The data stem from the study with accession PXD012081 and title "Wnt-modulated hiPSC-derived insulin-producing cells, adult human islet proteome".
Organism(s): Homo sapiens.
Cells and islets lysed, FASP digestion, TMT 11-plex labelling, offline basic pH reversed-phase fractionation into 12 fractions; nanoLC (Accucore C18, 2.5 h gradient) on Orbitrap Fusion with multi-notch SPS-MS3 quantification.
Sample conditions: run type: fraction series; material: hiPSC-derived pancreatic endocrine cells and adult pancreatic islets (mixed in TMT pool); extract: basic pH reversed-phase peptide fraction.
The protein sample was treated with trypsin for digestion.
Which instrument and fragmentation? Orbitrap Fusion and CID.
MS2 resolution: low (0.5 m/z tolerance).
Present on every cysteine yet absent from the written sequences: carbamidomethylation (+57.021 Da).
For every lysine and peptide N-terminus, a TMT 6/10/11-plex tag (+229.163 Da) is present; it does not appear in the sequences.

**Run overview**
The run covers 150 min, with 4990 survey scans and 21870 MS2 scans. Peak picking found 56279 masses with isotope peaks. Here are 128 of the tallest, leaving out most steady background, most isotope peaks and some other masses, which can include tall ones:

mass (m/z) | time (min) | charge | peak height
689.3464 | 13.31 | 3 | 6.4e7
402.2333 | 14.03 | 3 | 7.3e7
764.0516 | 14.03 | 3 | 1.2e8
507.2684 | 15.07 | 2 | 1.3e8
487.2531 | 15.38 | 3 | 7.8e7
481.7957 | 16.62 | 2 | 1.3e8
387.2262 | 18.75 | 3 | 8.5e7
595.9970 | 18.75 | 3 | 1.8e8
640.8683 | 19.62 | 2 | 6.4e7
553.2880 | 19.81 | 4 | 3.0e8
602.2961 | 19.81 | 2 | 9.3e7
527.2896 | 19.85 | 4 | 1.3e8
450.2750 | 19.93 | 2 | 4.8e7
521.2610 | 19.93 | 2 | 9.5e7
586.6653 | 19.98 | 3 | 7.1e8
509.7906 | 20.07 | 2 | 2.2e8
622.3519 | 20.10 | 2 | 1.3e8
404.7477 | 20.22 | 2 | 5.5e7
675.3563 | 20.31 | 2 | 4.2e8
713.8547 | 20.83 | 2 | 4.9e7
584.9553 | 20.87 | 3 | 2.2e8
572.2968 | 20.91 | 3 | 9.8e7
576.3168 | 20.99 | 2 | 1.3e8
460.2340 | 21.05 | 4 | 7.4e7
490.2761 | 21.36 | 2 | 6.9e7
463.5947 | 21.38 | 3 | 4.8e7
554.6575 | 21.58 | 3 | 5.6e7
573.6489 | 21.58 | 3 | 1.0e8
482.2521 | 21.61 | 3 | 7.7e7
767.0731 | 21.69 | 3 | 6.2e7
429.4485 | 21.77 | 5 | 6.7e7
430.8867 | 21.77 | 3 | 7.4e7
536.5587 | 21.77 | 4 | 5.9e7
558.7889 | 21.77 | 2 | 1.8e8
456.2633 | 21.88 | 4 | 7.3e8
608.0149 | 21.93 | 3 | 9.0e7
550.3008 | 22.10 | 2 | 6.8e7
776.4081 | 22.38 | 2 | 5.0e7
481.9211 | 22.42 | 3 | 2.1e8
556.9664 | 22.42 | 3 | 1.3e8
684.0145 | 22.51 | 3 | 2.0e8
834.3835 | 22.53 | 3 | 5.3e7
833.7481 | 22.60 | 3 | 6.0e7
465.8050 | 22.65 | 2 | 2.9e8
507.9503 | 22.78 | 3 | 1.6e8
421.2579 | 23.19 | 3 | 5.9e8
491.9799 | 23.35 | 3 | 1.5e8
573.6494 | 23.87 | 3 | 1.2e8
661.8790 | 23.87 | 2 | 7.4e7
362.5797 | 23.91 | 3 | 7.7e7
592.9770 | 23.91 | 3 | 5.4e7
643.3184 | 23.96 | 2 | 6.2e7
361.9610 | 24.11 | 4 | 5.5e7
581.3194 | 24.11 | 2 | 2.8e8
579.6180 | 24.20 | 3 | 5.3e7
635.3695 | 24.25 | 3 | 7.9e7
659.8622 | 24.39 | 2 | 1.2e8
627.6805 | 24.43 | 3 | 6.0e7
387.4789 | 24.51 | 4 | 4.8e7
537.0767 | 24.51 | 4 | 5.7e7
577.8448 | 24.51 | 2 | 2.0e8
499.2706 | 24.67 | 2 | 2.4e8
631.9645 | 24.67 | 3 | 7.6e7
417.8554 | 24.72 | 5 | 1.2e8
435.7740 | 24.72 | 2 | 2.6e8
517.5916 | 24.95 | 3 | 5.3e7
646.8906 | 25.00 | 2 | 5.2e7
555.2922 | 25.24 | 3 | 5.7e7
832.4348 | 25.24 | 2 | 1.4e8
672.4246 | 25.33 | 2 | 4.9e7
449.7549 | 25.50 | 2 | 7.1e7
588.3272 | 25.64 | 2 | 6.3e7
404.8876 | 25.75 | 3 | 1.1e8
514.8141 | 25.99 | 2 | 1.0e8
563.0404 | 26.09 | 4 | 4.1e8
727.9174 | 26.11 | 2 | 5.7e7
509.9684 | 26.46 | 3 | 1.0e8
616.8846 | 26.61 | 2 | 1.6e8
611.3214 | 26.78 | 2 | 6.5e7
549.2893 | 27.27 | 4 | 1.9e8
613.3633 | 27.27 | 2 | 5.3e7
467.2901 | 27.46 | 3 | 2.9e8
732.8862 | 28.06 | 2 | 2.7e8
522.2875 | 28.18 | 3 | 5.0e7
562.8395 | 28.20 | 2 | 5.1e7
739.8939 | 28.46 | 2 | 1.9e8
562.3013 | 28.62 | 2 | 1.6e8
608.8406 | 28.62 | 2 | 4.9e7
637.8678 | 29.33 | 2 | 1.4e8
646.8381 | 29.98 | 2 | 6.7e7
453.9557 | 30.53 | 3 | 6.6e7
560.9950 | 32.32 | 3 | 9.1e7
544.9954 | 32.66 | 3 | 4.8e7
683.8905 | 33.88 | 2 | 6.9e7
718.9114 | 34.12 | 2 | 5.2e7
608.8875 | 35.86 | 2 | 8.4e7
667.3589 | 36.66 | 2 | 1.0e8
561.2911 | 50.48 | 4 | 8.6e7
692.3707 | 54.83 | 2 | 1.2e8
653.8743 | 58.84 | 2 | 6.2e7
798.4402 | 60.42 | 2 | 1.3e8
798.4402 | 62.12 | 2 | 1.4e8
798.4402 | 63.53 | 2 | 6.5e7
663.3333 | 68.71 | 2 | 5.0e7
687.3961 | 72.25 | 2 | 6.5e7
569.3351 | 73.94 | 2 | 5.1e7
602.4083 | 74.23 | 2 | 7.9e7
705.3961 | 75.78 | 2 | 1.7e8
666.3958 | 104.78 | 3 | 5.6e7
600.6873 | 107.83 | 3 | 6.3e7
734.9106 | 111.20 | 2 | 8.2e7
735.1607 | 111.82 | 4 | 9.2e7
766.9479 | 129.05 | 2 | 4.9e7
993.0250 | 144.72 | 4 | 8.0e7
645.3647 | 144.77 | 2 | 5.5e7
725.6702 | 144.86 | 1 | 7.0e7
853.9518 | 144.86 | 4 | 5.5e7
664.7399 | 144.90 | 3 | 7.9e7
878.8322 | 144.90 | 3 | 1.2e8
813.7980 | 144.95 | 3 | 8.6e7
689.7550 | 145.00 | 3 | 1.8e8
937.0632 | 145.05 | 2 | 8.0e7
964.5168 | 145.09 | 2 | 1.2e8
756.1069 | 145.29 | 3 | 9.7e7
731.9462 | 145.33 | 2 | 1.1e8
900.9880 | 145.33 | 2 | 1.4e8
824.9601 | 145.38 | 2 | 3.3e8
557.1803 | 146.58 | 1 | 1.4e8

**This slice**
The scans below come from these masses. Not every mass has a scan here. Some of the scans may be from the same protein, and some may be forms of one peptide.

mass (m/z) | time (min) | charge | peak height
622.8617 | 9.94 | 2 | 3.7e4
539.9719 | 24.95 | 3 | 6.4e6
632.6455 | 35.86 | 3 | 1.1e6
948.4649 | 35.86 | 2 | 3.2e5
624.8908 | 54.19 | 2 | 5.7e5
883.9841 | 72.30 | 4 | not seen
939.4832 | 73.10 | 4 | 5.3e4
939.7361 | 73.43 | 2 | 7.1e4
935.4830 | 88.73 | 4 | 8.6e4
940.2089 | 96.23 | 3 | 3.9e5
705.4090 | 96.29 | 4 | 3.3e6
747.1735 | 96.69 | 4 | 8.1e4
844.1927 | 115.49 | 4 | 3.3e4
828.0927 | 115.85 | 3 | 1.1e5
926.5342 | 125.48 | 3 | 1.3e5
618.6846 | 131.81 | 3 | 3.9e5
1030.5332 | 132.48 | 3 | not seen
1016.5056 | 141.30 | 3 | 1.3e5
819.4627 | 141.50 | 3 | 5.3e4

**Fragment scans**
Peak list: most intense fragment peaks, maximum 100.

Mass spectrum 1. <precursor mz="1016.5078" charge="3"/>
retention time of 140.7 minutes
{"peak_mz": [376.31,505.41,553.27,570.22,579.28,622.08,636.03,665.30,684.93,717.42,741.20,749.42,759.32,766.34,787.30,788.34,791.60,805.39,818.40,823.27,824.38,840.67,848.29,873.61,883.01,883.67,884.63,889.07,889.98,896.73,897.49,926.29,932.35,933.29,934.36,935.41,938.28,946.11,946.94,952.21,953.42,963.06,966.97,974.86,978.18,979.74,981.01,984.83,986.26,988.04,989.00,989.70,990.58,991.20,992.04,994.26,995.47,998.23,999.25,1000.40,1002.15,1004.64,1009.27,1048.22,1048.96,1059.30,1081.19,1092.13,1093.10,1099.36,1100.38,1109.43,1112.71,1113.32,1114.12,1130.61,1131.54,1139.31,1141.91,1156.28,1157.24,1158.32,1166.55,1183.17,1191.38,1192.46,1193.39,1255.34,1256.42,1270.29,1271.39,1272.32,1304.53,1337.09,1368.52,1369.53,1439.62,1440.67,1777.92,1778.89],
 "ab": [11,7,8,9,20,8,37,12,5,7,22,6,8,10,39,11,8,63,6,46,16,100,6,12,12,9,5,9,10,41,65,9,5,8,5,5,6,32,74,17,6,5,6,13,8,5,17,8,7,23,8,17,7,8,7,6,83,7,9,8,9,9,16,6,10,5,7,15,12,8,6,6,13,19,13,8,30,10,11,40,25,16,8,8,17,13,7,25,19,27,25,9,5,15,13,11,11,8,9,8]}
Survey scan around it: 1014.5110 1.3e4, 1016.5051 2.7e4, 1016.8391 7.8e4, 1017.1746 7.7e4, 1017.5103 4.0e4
Plausible peptides: {"CYPHPGSELPLQALVM(+15.99)GEGTCEK": "99%"}
Annotation:
m/z 376.31: y1+
m/z 579.28: b8++
m/z 622.08: a3+
m/z 636.03: b9++
m/z 665.30: y3+
m/z 741.20: b11++
m/z 766.34: y4+
m/z 787.30: b4+
m/z 788.34: b4+ isotope
m/z 805.39: b12++
m/z 823.27: y5+
m/z 824.38: y5+ isotope
m/z 840.67: y13++ or b13++
m/z 889.07: y14++
m/z 896.73: b14++
m/z 946.94: b15++
m/z 952.21: y6+
m/z 991.20: y7-H2O+
m/z 1009.27: y7+
m/z 1048.96: b17++
m/z 1113.32: b18++
m/z 1139.31: b8-H2O+ or y8-NH3+
m/z 1141.91: b19++
m/z 1156.28: y8+
m/z 1255.34: y9+
m/z 1256.42: y9+ isotope
m/z 1270.29: b9+
m/z 1271.39: b9+ isotope
m/z 1368.52: y10+
m/z 1369.53: y10+ isotope
m/z 1439.62: y11+
m/z 1440.67: y11+ isotope

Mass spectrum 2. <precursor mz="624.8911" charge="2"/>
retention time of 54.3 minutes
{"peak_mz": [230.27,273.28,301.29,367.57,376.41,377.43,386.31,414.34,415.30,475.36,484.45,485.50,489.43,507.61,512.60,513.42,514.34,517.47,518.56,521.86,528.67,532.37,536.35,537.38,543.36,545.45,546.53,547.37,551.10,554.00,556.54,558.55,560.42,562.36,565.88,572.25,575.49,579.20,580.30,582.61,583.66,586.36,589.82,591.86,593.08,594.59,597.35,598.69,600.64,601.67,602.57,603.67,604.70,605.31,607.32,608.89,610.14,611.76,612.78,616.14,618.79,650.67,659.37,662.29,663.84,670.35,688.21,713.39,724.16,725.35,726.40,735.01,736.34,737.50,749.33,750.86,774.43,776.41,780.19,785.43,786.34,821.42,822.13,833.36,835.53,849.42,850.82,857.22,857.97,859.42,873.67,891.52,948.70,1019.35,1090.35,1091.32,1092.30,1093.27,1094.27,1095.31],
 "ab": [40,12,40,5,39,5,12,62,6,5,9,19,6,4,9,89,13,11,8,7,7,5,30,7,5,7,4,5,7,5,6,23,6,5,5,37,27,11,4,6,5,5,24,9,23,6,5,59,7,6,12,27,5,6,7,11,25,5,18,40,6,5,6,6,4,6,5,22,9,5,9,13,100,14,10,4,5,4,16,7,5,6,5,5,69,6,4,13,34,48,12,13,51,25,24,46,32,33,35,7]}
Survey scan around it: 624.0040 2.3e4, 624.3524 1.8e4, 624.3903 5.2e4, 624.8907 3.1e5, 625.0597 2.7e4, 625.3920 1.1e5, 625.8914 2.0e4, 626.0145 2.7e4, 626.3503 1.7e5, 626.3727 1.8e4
Plausible peptides: {"ALVLSCK": "90%"}
Annotation:
m/z 273.28: a1+
m/z 301.29: b1+
m/z 376.41: y1+
m/z 377.43: y1+ isotope
m/z 386.31: a2+
m/z 414.34: b2+
m/z 415.30: b2+ isotope
m/z 485.50: a3+
m/z 513.42: b3+
m/z 514.34: b3+ isotope
m/z 536.35: y2+
m/z 537.38: y2+ isotope
m/z 616.14: precursor-H2O++
m/z 713.39: b5+
m/z 736.34: y4+
m/z 737.50: y4+ isotope
m/z 835.53: y5+
m/z 873.67: b6+
m/z 948.70: y6+

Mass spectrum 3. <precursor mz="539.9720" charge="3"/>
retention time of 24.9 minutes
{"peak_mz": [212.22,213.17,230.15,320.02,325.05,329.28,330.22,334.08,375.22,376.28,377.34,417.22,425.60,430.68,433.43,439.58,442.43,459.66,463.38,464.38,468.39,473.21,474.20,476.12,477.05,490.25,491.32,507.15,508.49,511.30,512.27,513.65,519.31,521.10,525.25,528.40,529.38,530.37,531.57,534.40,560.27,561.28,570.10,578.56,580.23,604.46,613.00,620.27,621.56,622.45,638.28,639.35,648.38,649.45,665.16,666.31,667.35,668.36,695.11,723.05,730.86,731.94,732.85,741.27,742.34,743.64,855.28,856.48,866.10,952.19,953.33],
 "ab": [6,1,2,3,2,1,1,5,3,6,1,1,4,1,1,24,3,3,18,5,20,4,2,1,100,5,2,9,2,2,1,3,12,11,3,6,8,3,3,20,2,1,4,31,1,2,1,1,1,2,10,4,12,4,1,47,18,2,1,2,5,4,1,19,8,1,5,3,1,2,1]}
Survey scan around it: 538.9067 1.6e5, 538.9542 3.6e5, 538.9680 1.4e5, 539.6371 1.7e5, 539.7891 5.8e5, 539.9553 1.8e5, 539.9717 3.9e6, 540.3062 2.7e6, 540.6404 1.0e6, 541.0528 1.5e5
Plausible peptides: {"VISHPNYDSK": "99%"}
Annotation:
m/z 376.28: y1+
m/z 377.34: y1+ isotope
m/z 439.58: b6++
m/z 442.43: b2+
m/z 463.38: y2+
m/z 464.38: y2+ isotope
m/z 477.05: y6++
m/z 521.10: b7++
m/z 529.38: b3+
m/z 530.37: b3+ isotope
m/z 534.40: precursor-H2O+++
m/z 578.56: b8++ or y3+
m/z 638.28: a4+
m/z 648.38: b4-H2O+
m/z 649.45: b4-H2O+ isotope
m/z 666.31: b4+
m/z 667.35: b4+ isotope
m/z 741.27: y4+
m/z 742.34: y4+ isotope

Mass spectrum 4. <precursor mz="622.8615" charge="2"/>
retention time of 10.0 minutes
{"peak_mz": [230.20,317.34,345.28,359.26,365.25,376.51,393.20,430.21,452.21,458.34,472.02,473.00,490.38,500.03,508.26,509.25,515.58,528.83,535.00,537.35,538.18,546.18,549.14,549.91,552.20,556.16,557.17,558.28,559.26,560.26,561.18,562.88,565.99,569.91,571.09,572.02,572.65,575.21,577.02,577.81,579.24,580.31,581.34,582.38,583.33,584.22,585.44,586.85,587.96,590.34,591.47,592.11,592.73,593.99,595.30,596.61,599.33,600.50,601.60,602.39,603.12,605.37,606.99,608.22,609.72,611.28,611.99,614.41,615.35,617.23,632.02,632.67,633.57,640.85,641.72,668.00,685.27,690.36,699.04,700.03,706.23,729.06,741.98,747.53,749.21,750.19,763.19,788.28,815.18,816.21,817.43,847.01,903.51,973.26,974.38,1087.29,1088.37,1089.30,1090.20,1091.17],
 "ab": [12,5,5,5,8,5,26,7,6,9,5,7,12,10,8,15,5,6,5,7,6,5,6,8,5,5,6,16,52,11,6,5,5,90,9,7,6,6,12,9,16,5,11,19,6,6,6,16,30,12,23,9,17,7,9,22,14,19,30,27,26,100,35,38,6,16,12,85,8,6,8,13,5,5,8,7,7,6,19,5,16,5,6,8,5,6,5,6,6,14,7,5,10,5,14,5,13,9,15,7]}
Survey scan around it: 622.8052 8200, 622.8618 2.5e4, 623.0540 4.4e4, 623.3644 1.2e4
Plausible peptides: unknown

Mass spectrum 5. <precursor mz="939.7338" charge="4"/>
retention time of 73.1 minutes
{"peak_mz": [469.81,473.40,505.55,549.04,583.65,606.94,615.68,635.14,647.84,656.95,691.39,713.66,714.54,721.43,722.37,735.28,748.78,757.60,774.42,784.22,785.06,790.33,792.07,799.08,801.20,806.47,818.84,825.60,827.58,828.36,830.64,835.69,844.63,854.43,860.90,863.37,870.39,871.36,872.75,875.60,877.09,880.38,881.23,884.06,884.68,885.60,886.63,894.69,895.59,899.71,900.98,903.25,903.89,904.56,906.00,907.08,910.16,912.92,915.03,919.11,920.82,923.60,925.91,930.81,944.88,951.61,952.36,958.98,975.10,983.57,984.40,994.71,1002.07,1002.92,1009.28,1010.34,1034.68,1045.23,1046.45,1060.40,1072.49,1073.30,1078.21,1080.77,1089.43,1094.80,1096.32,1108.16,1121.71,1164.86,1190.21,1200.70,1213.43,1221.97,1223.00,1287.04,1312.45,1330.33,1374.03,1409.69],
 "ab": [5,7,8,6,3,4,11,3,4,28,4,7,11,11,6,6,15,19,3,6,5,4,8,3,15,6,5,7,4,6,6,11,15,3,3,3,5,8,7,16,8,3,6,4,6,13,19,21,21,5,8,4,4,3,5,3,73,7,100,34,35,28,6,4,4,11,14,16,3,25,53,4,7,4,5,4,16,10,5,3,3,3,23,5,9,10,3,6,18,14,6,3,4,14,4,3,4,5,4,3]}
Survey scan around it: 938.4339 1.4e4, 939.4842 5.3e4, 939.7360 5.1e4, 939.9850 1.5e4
Plausible peptides: {"RLAALALASSENSSSTPEECEEM(+15.99)SEKPK with an M+1 precursor": "95%"}
Annotation:
m/z 473.40: y2+
m/z 505.55: b8++
m/z 656.95: b11++
m/z 757.60: b13++
m/z 792.07: b14-H2O++
m/z 801.20: b14++
m/z 825.60: b6+
m/z 830.64: y3+
m/z 835.69: b15-H2O++
m/z 844.63: b15++
m/z 920.82: b7-H2O+
m/z 984.40: y12++
m/z 1034.68: y13++
m/z 1078.21: y14++
m/z 1121.71: y15++
m/z 1164.86: y16++
m/z 1221.97: y17++

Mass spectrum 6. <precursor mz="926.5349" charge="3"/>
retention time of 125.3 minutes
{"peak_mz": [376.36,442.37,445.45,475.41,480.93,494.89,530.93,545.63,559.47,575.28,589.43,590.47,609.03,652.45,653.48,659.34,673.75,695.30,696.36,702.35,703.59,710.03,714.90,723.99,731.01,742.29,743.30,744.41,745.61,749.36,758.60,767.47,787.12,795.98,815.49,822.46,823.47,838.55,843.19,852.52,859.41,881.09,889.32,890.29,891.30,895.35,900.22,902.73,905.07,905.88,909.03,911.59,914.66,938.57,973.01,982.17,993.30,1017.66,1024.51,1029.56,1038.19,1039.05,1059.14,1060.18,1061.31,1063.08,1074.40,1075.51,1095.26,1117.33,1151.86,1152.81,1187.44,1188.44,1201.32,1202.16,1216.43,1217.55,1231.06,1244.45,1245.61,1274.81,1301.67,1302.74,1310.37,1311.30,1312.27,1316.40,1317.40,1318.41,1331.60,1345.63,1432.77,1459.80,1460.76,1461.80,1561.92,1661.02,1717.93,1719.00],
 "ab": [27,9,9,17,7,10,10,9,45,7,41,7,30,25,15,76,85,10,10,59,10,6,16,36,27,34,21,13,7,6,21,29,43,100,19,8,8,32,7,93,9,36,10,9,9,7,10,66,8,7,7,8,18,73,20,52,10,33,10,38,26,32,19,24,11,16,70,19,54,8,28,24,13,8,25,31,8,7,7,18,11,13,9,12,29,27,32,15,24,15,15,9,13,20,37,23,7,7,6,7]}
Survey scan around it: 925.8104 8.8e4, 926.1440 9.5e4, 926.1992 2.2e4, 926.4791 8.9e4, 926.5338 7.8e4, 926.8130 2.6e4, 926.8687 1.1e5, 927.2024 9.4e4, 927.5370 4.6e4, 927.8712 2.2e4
Plausible peptides: {"SSQKVEVETSGIGDSLLNVK": "99%"}
Annotation:
m/z 376.36: y1+
m/z 445.45: b4++
m/z 475.41: y2+
m/z 494.89: b5++
m/z 559.47: b6++
m/z 589.43: y3+
m/z 590.47: y3+ isotope
m/z 609.03: b7++
m/z 673.75: b8++
m/z 702.35: y4+
m/z 723.99: b9++
m/z 758.60: b10-H2O++
m/z 767.47: b10++
m/z 787.12: b11-H2O++
m/z 795.98: b11++
m/z 815.49: y5+
m/z 852.52: b12++
m/z 881.09: b13++
m/z 895.35: y15++
m/z 902.73: y6+
m/z 938.57: b14++
m/z 973.01: b15-H2O++
m/z 982.17: b15++
m/z 1017.66: y7+
m/z 1029.56: b16-H2O++
m/z 1039.05: b16++
m/z 1074.40: y8+
m/z 1075.51: y8+ isotope
m/z 1095.26: b17++
m/z 1202.16: b19++
m/z 1231.06: y19++
m/z 1345.63: b8+
m/z 1432.77: y12+
m/z 1561.92: y13+
m/z 1661.02: y14+

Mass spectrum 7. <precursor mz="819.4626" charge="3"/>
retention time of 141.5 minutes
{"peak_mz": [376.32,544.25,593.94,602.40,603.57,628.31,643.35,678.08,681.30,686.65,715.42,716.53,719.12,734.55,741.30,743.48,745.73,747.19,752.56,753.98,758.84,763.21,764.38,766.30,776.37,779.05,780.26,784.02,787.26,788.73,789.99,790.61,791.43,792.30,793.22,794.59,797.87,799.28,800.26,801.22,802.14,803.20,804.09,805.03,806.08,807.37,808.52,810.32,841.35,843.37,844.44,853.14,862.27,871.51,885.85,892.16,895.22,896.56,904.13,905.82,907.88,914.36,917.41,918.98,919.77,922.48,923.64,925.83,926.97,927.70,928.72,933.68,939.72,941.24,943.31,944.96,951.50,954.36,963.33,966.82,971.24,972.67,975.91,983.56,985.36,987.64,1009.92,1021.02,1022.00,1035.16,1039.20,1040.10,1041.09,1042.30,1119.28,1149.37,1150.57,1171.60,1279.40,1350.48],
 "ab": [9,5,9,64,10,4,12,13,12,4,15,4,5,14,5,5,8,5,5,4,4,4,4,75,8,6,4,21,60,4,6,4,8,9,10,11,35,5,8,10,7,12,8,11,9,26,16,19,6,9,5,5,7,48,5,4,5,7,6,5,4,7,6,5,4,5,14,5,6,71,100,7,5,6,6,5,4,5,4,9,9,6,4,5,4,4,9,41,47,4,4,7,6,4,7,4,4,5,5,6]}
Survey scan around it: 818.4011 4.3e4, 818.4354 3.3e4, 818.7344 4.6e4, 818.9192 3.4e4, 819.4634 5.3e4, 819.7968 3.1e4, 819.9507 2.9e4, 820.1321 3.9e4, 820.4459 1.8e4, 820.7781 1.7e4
Plausible peptides: {"VHTFAACAVVSLQQLPEK": "98%"}
Annotation:
m/z 376.32: y1+
m/z 593.94: b9++
m/z 602.40: y3+
m/z 603.57: y3+ isotope
m/z 643.35: b10++
m/z 678.08: b11-H2O++
m/z 715.42: y4+
m/z 716.53: y4+ isotope
m/z 734.55: b12-H2O++
m/z 801.22: y12++
m/z 807.37: b13++
m/z 843.37: y5+
m/z 844.44: y5+ isotope
m/z 871.51: b14++
m/z 927.70: b15++
m/z 1171.60: y8+

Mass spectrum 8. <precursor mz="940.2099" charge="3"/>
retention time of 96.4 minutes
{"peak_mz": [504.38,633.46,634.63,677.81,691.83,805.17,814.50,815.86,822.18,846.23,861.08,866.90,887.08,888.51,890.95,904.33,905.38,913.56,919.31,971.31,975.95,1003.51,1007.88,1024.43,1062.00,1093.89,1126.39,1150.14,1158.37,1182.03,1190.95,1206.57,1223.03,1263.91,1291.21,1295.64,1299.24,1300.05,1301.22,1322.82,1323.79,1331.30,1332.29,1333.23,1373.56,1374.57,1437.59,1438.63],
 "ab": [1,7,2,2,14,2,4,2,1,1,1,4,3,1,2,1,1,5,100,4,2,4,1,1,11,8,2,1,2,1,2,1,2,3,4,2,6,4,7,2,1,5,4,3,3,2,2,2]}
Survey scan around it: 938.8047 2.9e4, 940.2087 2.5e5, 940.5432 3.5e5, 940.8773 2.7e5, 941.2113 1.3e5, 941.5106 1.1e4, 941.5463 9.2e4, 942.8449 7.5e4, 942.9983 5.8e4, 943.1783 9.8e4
Plausible peptides: {"NLKPIKPM(+15.99)QFLGDEETVR": "99%"}
Annotation:
m/z 633.46: y5+
m/z 634.63: y5+ isotope
m/z 691.83: b6++
m/z 814.50: b3+
m/z 1093.89: b13++
m/z 1223.03: b15++

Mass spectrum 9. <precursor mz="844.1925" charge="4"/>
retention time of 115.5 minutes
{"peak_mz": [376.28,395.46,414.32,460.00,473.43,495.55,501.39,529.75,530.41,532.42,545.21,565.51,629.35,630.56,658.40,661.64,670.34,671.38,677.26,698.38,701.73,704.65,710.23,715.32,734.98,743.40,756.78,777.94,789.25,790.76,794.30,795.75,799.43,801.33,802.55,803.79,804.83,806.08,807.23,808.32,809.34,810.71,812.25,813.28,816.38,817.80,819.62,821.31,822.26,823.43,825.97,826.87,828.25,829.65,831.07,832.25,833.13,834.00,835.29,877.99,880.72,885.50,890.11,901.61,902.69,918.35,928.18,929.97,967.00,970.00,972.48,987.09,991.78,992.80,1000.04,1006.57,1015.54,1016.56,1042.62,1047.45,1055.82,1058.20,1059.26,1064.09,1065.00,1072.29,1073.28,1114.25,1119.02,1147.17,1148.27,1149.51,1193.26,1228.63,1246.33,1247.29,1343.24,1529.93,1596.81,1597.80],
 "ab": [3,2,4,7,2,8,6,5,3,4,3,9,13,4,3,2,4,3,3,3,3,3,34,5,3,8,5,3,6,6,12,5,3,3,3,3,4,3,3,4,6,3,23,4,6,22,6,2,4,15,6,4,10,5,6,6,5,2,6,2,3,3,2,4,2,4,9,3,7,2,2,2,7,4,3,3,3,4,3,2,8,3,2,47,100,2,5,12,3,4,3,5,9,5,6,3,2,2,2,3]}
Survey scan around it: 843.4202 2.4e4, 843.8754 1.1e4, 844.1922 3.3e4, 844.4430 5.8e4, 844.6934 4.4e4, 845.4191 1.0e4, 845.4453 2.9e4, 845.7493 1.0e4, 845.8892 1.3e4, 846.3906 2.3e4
Plausible peptides: {"GTLQCEASAVPSAEFQWYKDDKR": "99%"}
Annotation:
m/z 501.39: b3+
m/z 532.42: y2+
m/z 629.35: b4+
m/z 710.23: y13+++
m/z 743.40: y14+++
m/z 789.25: b5+
m/z 918.35: b6+
m/z 1065.00: y13++
m/z 1114.25: y14++
m/z 1193.26: y16++
m/z 1596.81: y8+
m/z 1597.80: y8+ isotope

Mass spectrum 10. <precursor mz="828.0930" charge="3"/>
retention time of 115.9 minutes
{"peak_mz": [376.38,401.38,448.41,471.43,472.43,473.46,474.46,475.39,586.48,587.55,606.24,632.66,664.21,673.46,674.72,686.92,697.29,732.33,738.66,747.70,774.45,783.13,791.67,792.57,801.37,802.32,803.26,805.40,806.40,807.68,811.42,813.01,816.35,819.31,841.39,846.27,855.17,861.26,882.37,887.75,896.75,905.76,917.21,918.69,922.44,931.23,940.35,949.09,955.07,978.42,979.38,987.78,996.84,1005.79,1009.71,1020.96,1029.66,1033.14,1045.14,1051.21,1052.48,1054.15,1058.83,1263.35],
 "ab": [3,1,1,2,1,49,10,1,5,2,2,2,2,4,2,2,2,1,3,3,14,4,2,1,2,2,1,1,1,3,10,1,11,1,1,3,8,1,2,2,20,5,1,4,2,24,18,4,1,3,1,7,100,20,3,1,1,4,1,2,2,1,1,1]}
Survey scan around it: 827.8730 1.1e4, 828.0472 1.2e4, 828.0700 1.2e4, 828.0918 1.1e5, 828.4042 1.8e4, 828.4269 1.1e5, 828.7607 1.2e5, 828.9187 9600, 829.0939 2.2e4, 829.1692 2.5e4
Plausible peptides: {"EELMSSDLEETAGSTSIPK": "99%"}
Annotation:
m/z 376.38: y1+
m/z 473.46: y2+
m/z 474.46: y2+ isotope
m/z 586.48: y3+
m/z 587.55: y3+ isotope
m/z 673.46: y4+
m/z 738.66: b11-H2O++
m/z 747.70: b11++
m/z 774.45: y5+
m/z 783.13: b12++
m/z 811.42: b13++
m/z 855.17: b14++
m/z 896.75: b15-H2O++
m/z 905.76: b15++
m/z 918.69: y7+
m/z 949.09: b16++
m/z 996.84: b17-H2O++
m/z 1005.79: b17++

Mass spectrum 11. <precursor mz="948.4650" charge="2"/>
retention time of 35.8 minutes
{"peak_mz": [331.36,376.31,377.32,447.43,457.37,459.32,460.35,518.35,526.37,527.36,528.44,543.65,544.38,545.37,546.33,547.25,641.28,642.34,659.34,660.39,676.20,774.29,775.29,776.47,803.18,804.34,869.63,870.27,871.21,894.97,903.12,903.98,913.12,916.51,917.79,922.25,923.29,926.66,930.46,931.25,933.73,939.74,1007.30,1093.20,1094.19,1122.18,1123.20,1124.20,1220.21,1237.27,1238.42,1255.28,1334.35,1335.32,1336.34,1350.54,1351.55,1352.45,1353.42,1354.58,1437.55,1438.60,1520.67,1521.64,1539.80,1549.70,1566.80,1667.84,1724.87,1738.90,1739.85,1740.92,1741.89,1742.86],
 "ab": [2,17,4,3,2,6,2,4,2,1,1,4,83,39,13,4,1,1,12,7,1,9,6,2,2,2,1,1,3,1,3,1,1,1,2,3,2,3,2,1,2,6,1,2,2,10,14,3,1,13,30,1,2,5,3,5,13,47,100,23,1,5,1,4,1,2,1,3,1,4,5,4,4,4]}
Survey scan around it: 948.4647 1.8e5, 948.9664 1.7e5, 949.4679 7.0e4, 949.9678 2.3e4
Plausible peptides: {"TQSPCFGDDDPAK": "99%"}
Annotation:
m/z 331.36: b1+
m/z 376.31: y1+
m/z 377.32: y1+ isotope
m/z 447.43: y2+
m/z 459.32: b2+
m/z 460.35: b2+ isotope
m/z 518.35: a3+
m/z 526.37: y3-H2O+
m/z 544.38: y3+
m/z 545.37: y3+ isotope
m/z 659.34: y4+
m/z 660.39: y4+ isotope
m/z 774.29: y5+
m/z 803.18: b5+
m/z 1122.18: b8+
m/z 1237.27: b9+
m/z 1334.35: b10-H2O+
m/z 1350.54: y10+
m/z 1352.45: b10+

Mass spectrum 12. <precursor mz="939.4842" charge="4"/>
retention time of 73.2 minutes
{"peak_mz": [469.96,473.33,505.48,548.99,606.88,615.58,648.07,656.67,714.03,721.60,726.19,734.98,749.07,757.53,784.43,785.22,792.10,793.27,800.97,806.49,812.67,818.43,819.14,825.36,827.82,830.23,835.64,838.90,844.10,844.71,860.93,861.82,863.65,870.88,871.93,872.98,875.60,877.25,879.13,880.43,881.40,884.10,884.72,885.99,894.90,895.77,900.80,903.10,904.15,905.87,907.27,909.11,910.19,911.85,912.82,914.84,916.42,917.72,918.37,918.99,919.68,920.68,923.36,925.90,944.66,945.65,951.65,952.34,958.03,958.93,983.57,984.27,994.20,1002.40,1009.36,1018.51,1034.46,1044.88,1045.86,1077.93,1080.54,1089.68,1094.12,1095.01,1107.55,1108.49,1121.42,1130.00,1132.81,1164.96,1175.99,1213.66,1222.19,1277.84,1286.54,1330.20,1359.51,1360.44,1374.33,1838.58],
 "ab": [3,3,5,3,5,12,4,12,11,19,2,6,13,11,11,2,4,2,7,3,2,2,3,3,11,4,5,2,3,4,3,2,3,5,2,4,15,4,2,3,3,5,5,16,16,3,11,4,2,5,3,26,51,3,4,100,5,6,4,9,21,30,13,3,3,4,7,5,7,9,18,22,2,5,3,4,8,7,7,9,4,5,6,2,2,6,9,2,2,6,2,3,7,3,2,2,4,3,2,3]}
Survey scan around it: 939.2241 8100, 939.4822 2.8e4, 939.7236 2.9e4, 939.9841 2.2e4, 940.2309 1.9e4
Plausible peptides: {"RLAALALASSENSSSTPEECEEM(+15.99)SEKPK": "99%"}
Annotation:
m/z 473.33: y2+
m/z 714.03: b12++
m/z 757.53: b13++
m/z 800.97: b14++
m/z 844.71: b15++
m/z 885.99: b16-H2O++
m/z 894.90: b16++
m/z 910.19: y20-H2O+++
m/z 920.68: b7-H2O+
m/z 984.27: y12++
m/z 1034.46: y13++
m/z 1077.93: y14++
m/z 1121.42: y15++ or b27-H2O+++
m/z 1222.19: y17++
m/z 1330.20: y19++

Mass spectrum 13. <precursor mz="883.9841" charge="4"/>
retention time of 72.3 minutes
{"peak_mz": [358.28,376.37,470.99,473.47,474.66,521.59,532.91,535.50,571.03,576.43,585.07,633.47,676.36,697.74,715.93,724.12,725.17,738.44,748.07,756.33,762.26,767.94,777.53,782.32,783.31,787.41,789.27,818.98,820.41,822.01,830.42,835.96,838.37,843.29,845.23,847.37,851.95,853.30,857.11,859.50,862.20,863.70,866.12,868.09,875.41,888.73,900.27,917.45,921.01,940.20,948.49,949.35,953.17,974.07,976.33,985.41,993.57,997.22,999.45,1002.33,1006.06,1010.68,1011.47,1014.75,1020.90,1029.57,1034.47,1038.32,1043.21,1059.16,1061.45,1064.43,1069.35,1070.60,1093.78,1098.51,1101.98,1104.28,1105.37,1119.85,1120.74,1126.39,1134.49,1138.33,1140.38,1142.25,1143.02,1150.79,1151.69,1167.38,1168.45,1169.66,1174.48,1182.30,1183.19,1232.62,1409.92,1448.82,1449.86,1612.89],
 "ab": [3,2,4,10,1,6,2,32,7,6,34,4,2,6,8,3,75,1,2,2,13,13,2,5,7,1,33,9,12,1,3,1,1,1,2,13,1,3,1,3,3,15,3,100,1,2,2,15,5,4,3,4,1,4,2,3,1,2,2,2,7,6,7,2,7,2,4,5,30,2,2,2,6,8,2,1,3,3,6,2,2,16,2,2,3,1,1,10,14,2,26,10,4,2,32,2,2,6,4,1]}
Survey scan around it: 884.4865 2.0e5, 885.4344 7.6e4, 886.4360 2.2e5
Plausible peptides: {"QKPQEVPQENGM(+15.99)EDPSISFSKPK": "99%"}
Annotation:
m/z 470.99: b4++
m/z 473.47: y2+
m/z 474.66: y2+ isotope
m/z 535.50: b5++
m/z 585.07: b6++
m/z 725.17: y9++
m/z 762.26: b9++
m/z 789.27: y17+++
m/z 818.98: b10++
m/z 830.42: y3+
m/z 847.37: b11++ or y11++
m/z 917.45: y4+
m/z 985.41: b13++
m/z 1006.06: y14++
m/z 1043.21: b14++
m/z 1070.60: y15++
m/z 1150.79: b6-H2O+
m/z 1151.69: y6+
m/z 1168.45: b6+
m/z 1183.19: y17++
m/z 1232.62: y18++
m/z 1409.92: y21++
m/z 1448.82: y9+
m/z 1449.86: y9+ isotope

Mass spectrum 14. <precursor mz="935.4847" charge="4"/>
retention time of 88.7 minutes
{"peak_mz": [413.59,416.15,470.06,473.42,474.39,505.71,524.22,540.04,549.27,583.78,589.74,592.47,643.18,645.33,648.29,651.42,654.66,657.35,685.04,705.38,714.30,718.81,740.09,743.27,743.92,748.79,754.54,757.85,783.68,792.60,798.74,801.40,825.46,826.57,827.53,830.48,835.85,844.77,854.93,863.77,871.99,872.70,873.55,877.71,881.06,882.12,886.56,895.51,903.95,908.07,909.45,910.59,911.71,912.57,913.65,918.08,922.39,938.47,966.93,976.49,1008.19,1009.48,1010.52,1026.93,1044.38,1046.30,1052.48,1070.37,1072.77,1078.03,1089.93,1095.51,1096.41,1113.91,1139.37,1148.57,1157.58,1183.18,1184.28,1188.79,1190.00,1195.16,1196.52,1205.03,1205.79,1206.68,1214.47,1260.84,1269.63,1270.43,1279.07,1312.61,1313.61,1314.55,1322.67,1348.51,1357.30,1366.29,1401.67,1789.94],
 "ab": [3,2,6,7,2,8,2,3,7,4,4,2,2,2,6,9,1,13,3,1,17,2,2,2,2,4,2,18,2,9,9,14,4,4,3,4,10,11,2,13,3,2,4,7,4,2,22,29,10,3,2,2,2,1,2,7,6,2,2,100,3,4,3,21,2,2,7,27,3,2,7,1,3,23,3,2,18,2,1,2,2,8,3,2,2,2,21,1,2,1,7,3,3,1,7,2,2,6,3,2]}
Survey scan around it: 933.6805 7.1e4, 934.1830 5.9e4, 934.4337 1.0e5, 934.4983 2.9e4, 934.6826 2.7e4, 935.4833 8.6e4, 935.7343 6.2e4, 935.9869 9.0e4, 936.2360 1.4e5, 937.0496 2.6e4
Relative to scan 12, the neutral mass is about 16.00 Da lighter. The peaks in common include scan 12's b13++, b14++, b15++ and y2+. Moved by the same mass, divided by the ion's charge: that scan's y13++ to 1026.93, y14++ to 1070.37, y17++ to 1214.47.
Plausible peptides: {"RLAALALASSENSSSTPEECEEMSEKPK": "99%"}
Annotation:
m/z 470.06: b7++
m/z 473.42: y2+
m/z 474.39: y2+ isotope
m/z 505.71: b8++
m/z 657.35: b11++
m/z 757.85: b13++
m/z 798.74: y9++
m/z 801.40: b14++
m/z 825.46: b6+
m/z 830.48: y3+
m/z 835.85: b15-H2O++ or b15-NH3++
m/z 844.77: b15++
m/z 1008.19: b18++
m/z 1009.48: b8+
m/z 1010.52: b8+ isotope
m/z 1026.93: y13++
m/z 1070.37: y14++
m/z 1072.77: b19++
m/z 1113.91: y15++
m/z 1214.47: y17++

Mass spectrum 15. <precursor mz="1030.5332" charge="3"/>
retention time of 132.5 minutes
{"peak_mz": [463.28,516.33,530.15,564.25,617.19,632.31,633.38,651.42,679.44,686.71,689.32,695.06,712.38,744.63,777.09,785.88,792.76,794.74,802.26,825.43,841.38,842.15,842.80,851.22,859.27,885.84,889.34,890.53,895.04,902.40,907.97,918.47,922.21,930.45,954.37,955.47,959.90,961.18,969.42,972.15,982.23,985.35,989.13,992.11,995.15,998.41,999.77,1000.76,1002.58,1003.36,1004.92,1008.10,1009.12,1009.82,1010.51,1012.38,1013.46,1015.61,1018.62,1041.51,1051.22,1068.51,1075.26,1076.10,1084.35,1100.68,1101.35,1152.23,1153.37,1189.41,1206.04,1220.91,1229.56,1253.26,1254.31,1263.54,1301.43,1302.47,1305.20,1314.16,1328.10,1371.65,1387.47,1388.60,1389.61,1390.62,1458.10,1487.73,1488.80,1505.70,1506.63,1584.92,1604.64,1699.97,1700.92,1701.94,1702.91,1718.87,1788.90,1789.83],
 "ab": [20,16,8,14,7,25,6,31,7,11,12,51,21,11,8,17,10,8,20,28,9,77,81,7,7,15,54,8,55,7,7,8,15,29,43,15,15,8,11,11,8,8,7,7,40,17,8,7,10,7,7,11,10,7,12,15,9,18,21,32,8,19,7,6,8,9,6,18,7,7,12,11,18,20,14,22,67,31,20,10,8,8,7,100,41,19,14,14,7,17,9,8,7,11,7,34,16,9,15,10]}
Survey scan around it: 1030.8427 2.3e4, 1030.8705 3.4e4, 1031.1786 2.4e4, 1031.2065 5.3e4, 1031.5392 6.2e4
Plausible peptides: {"GTGAPVIESPYGETISPEDAPESISK": "99%"}
Annotation:
m/z 463.28: y2+
m/z 516.33: b4+
m/z 651.42: y10++ or b11++
m/z 695.06: y11++
m/z 712.38: b6+
m/z 744.63: b13++
m/z 785.88: b14-H2O++
m/z 794.74: b14++
m/z 802.26: y13++
m/z 825.43: b7+
m/z 851.22: b15++
m/z 885.84: b16-H2O++ or y15-H2O++
m/z 889.34: y6+
m/z 890.53: y6+ isotope
m/z 895.04: y15++ or b16++
m/z 954.37: b8+
m/z 955.47: b8+ isotope
m/z 1008.10: b18++
m/z 1041.51: b9+
m/z 1068.51: y18++
m/z 1189.41: y20++
m/z 1301.43: y10+ or b11+
m/z 1305.20: b24-H2O++
m/z 1314.16: b24++ or y23-H2O++
m/z 1371.65: y11-NH3+
m/z 1388.60: y11+
m/z 1389.61: y11+ isotope
m/z 1487.73: b13+
m/z 1488.80: b13+ isotope
m/z 1701.94: b15+
m/z 1702.91: b15+ isotope
m/z 1788.90: y15+ or b16+

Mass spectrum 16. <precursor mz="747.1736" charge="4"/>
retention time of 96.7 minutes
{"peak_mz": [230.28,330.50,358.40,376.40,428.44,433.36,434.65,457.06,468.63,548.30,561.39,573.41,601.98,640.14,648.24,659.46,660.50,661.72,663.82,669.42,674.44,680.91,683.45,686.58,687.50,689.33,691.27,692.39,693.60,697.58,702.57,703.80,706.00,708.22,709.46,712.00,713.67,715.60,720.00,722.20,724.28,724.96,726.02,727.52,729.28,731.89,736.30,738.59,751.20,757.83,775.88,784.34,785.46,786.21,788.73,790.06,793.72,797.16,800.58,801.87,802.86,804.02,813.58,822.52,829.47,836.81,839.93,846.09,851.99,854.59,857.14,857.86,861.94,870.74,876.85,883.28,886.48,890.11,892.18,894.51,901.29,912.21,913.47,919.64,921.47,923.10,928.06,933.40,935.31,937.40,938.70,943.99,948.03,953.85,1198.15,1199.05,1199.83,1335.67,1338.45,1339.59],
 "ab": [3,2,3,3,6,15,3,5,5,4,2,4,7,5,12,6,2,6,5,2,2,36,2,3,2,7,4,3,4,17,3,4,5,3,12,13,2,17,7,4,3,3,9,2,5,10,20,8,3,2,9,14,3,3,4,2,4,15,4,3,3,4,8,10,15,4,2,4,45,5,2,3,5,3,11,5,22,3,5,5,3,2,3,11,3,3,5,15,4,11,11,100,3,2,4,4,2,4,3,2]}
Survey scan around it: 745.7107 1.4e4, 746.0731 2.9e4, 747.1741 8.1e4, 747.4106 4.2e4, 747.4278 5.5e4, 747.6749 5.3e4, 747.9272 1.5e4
Plausible peptides: {"QYTEAVKDCTEALKLDGK": "99%"}
Annotation:
m/z 433.36: y2+
m/z 548.30: y3+
m/z 697.58: b8++
m/z 775.88: b14+++
m/z 797.16: y10++
m/z 822.52: b5+
m/z 851.99: b16+++
m/z 854.59: y11++
m/z 876.85: y17+++
m/z 921.47: b6+

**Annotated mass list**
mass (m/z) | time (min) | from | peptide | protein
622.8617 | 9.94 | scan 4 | unassigned | -
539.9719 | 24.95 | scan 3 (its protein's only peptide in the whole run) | VISHPNYDSK | TMPRSS2 (rests on one peptide)
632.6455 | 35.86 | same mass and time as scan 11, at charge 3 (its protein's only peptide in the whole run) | TQSPCFGDDDPAK | SCRN1 (rests on one peptide)
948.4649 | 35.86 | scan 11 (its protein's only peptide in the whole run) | TQSPCFGDDDPAK | SCRN1 (rests on one peptide)
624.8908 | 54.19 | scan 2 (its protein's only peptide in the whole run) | ALVLSCK | RAD1 (rests on one peptide)
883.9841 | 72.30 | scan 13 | QKPQEVPQENGM(+15.99)EDPSISFSKPK | NOP56
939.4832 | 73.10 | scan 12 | RLAALALASSENSSSTPEECEEM(+15.99)SEKPK | NOP56
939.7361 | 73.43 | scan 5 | RLAALALASSENSSSTPEECEEM(+15.99)SEKPK with an M+1 precursor | NOP56
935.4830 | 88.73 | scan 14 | RLAALALASSENSSSTPEECEEMSEKPK | NOP56
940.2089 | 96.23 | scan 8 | NLKPIKPM(+15.99)QFLGDEETVR | PGAM1
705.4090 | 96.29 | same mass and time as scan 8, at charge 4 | NLKPIKPM(+15.99)QFLGDEETVR | PGAM1
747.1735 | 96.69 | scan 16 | QYTEAVKDCTEALKLDGK | TOMM34
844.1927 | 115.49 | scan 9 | GTLQCEASAVPSAEFQWYKDDKR | NTM
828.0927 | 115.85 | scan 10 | EELMSSDLEETAGSTSIPK | NOP56
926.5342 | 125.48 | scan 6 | SSQKVEVETSGIGDSLLNVK | ZC3H11A
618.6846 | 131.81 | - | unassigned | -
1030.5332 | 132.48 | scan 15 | GTGAPVIESPYGETISPEDAPESISK | CSTF2
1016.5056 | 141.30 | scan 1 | CYPHPGSELPLQALVM(+15.99)GEGTCEK | IGFBP2
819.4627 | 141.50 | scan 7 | VHTFAACAVVSLQQLPEK | BTAF1

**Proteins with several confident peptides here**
- Scans 5, 10, 12, 13 and 14: 3 peptides of Nucleolar protein 56 (NOP56, O00567). These scans cover residues 453-480, 485-507 and 515-533 of its 594 residues.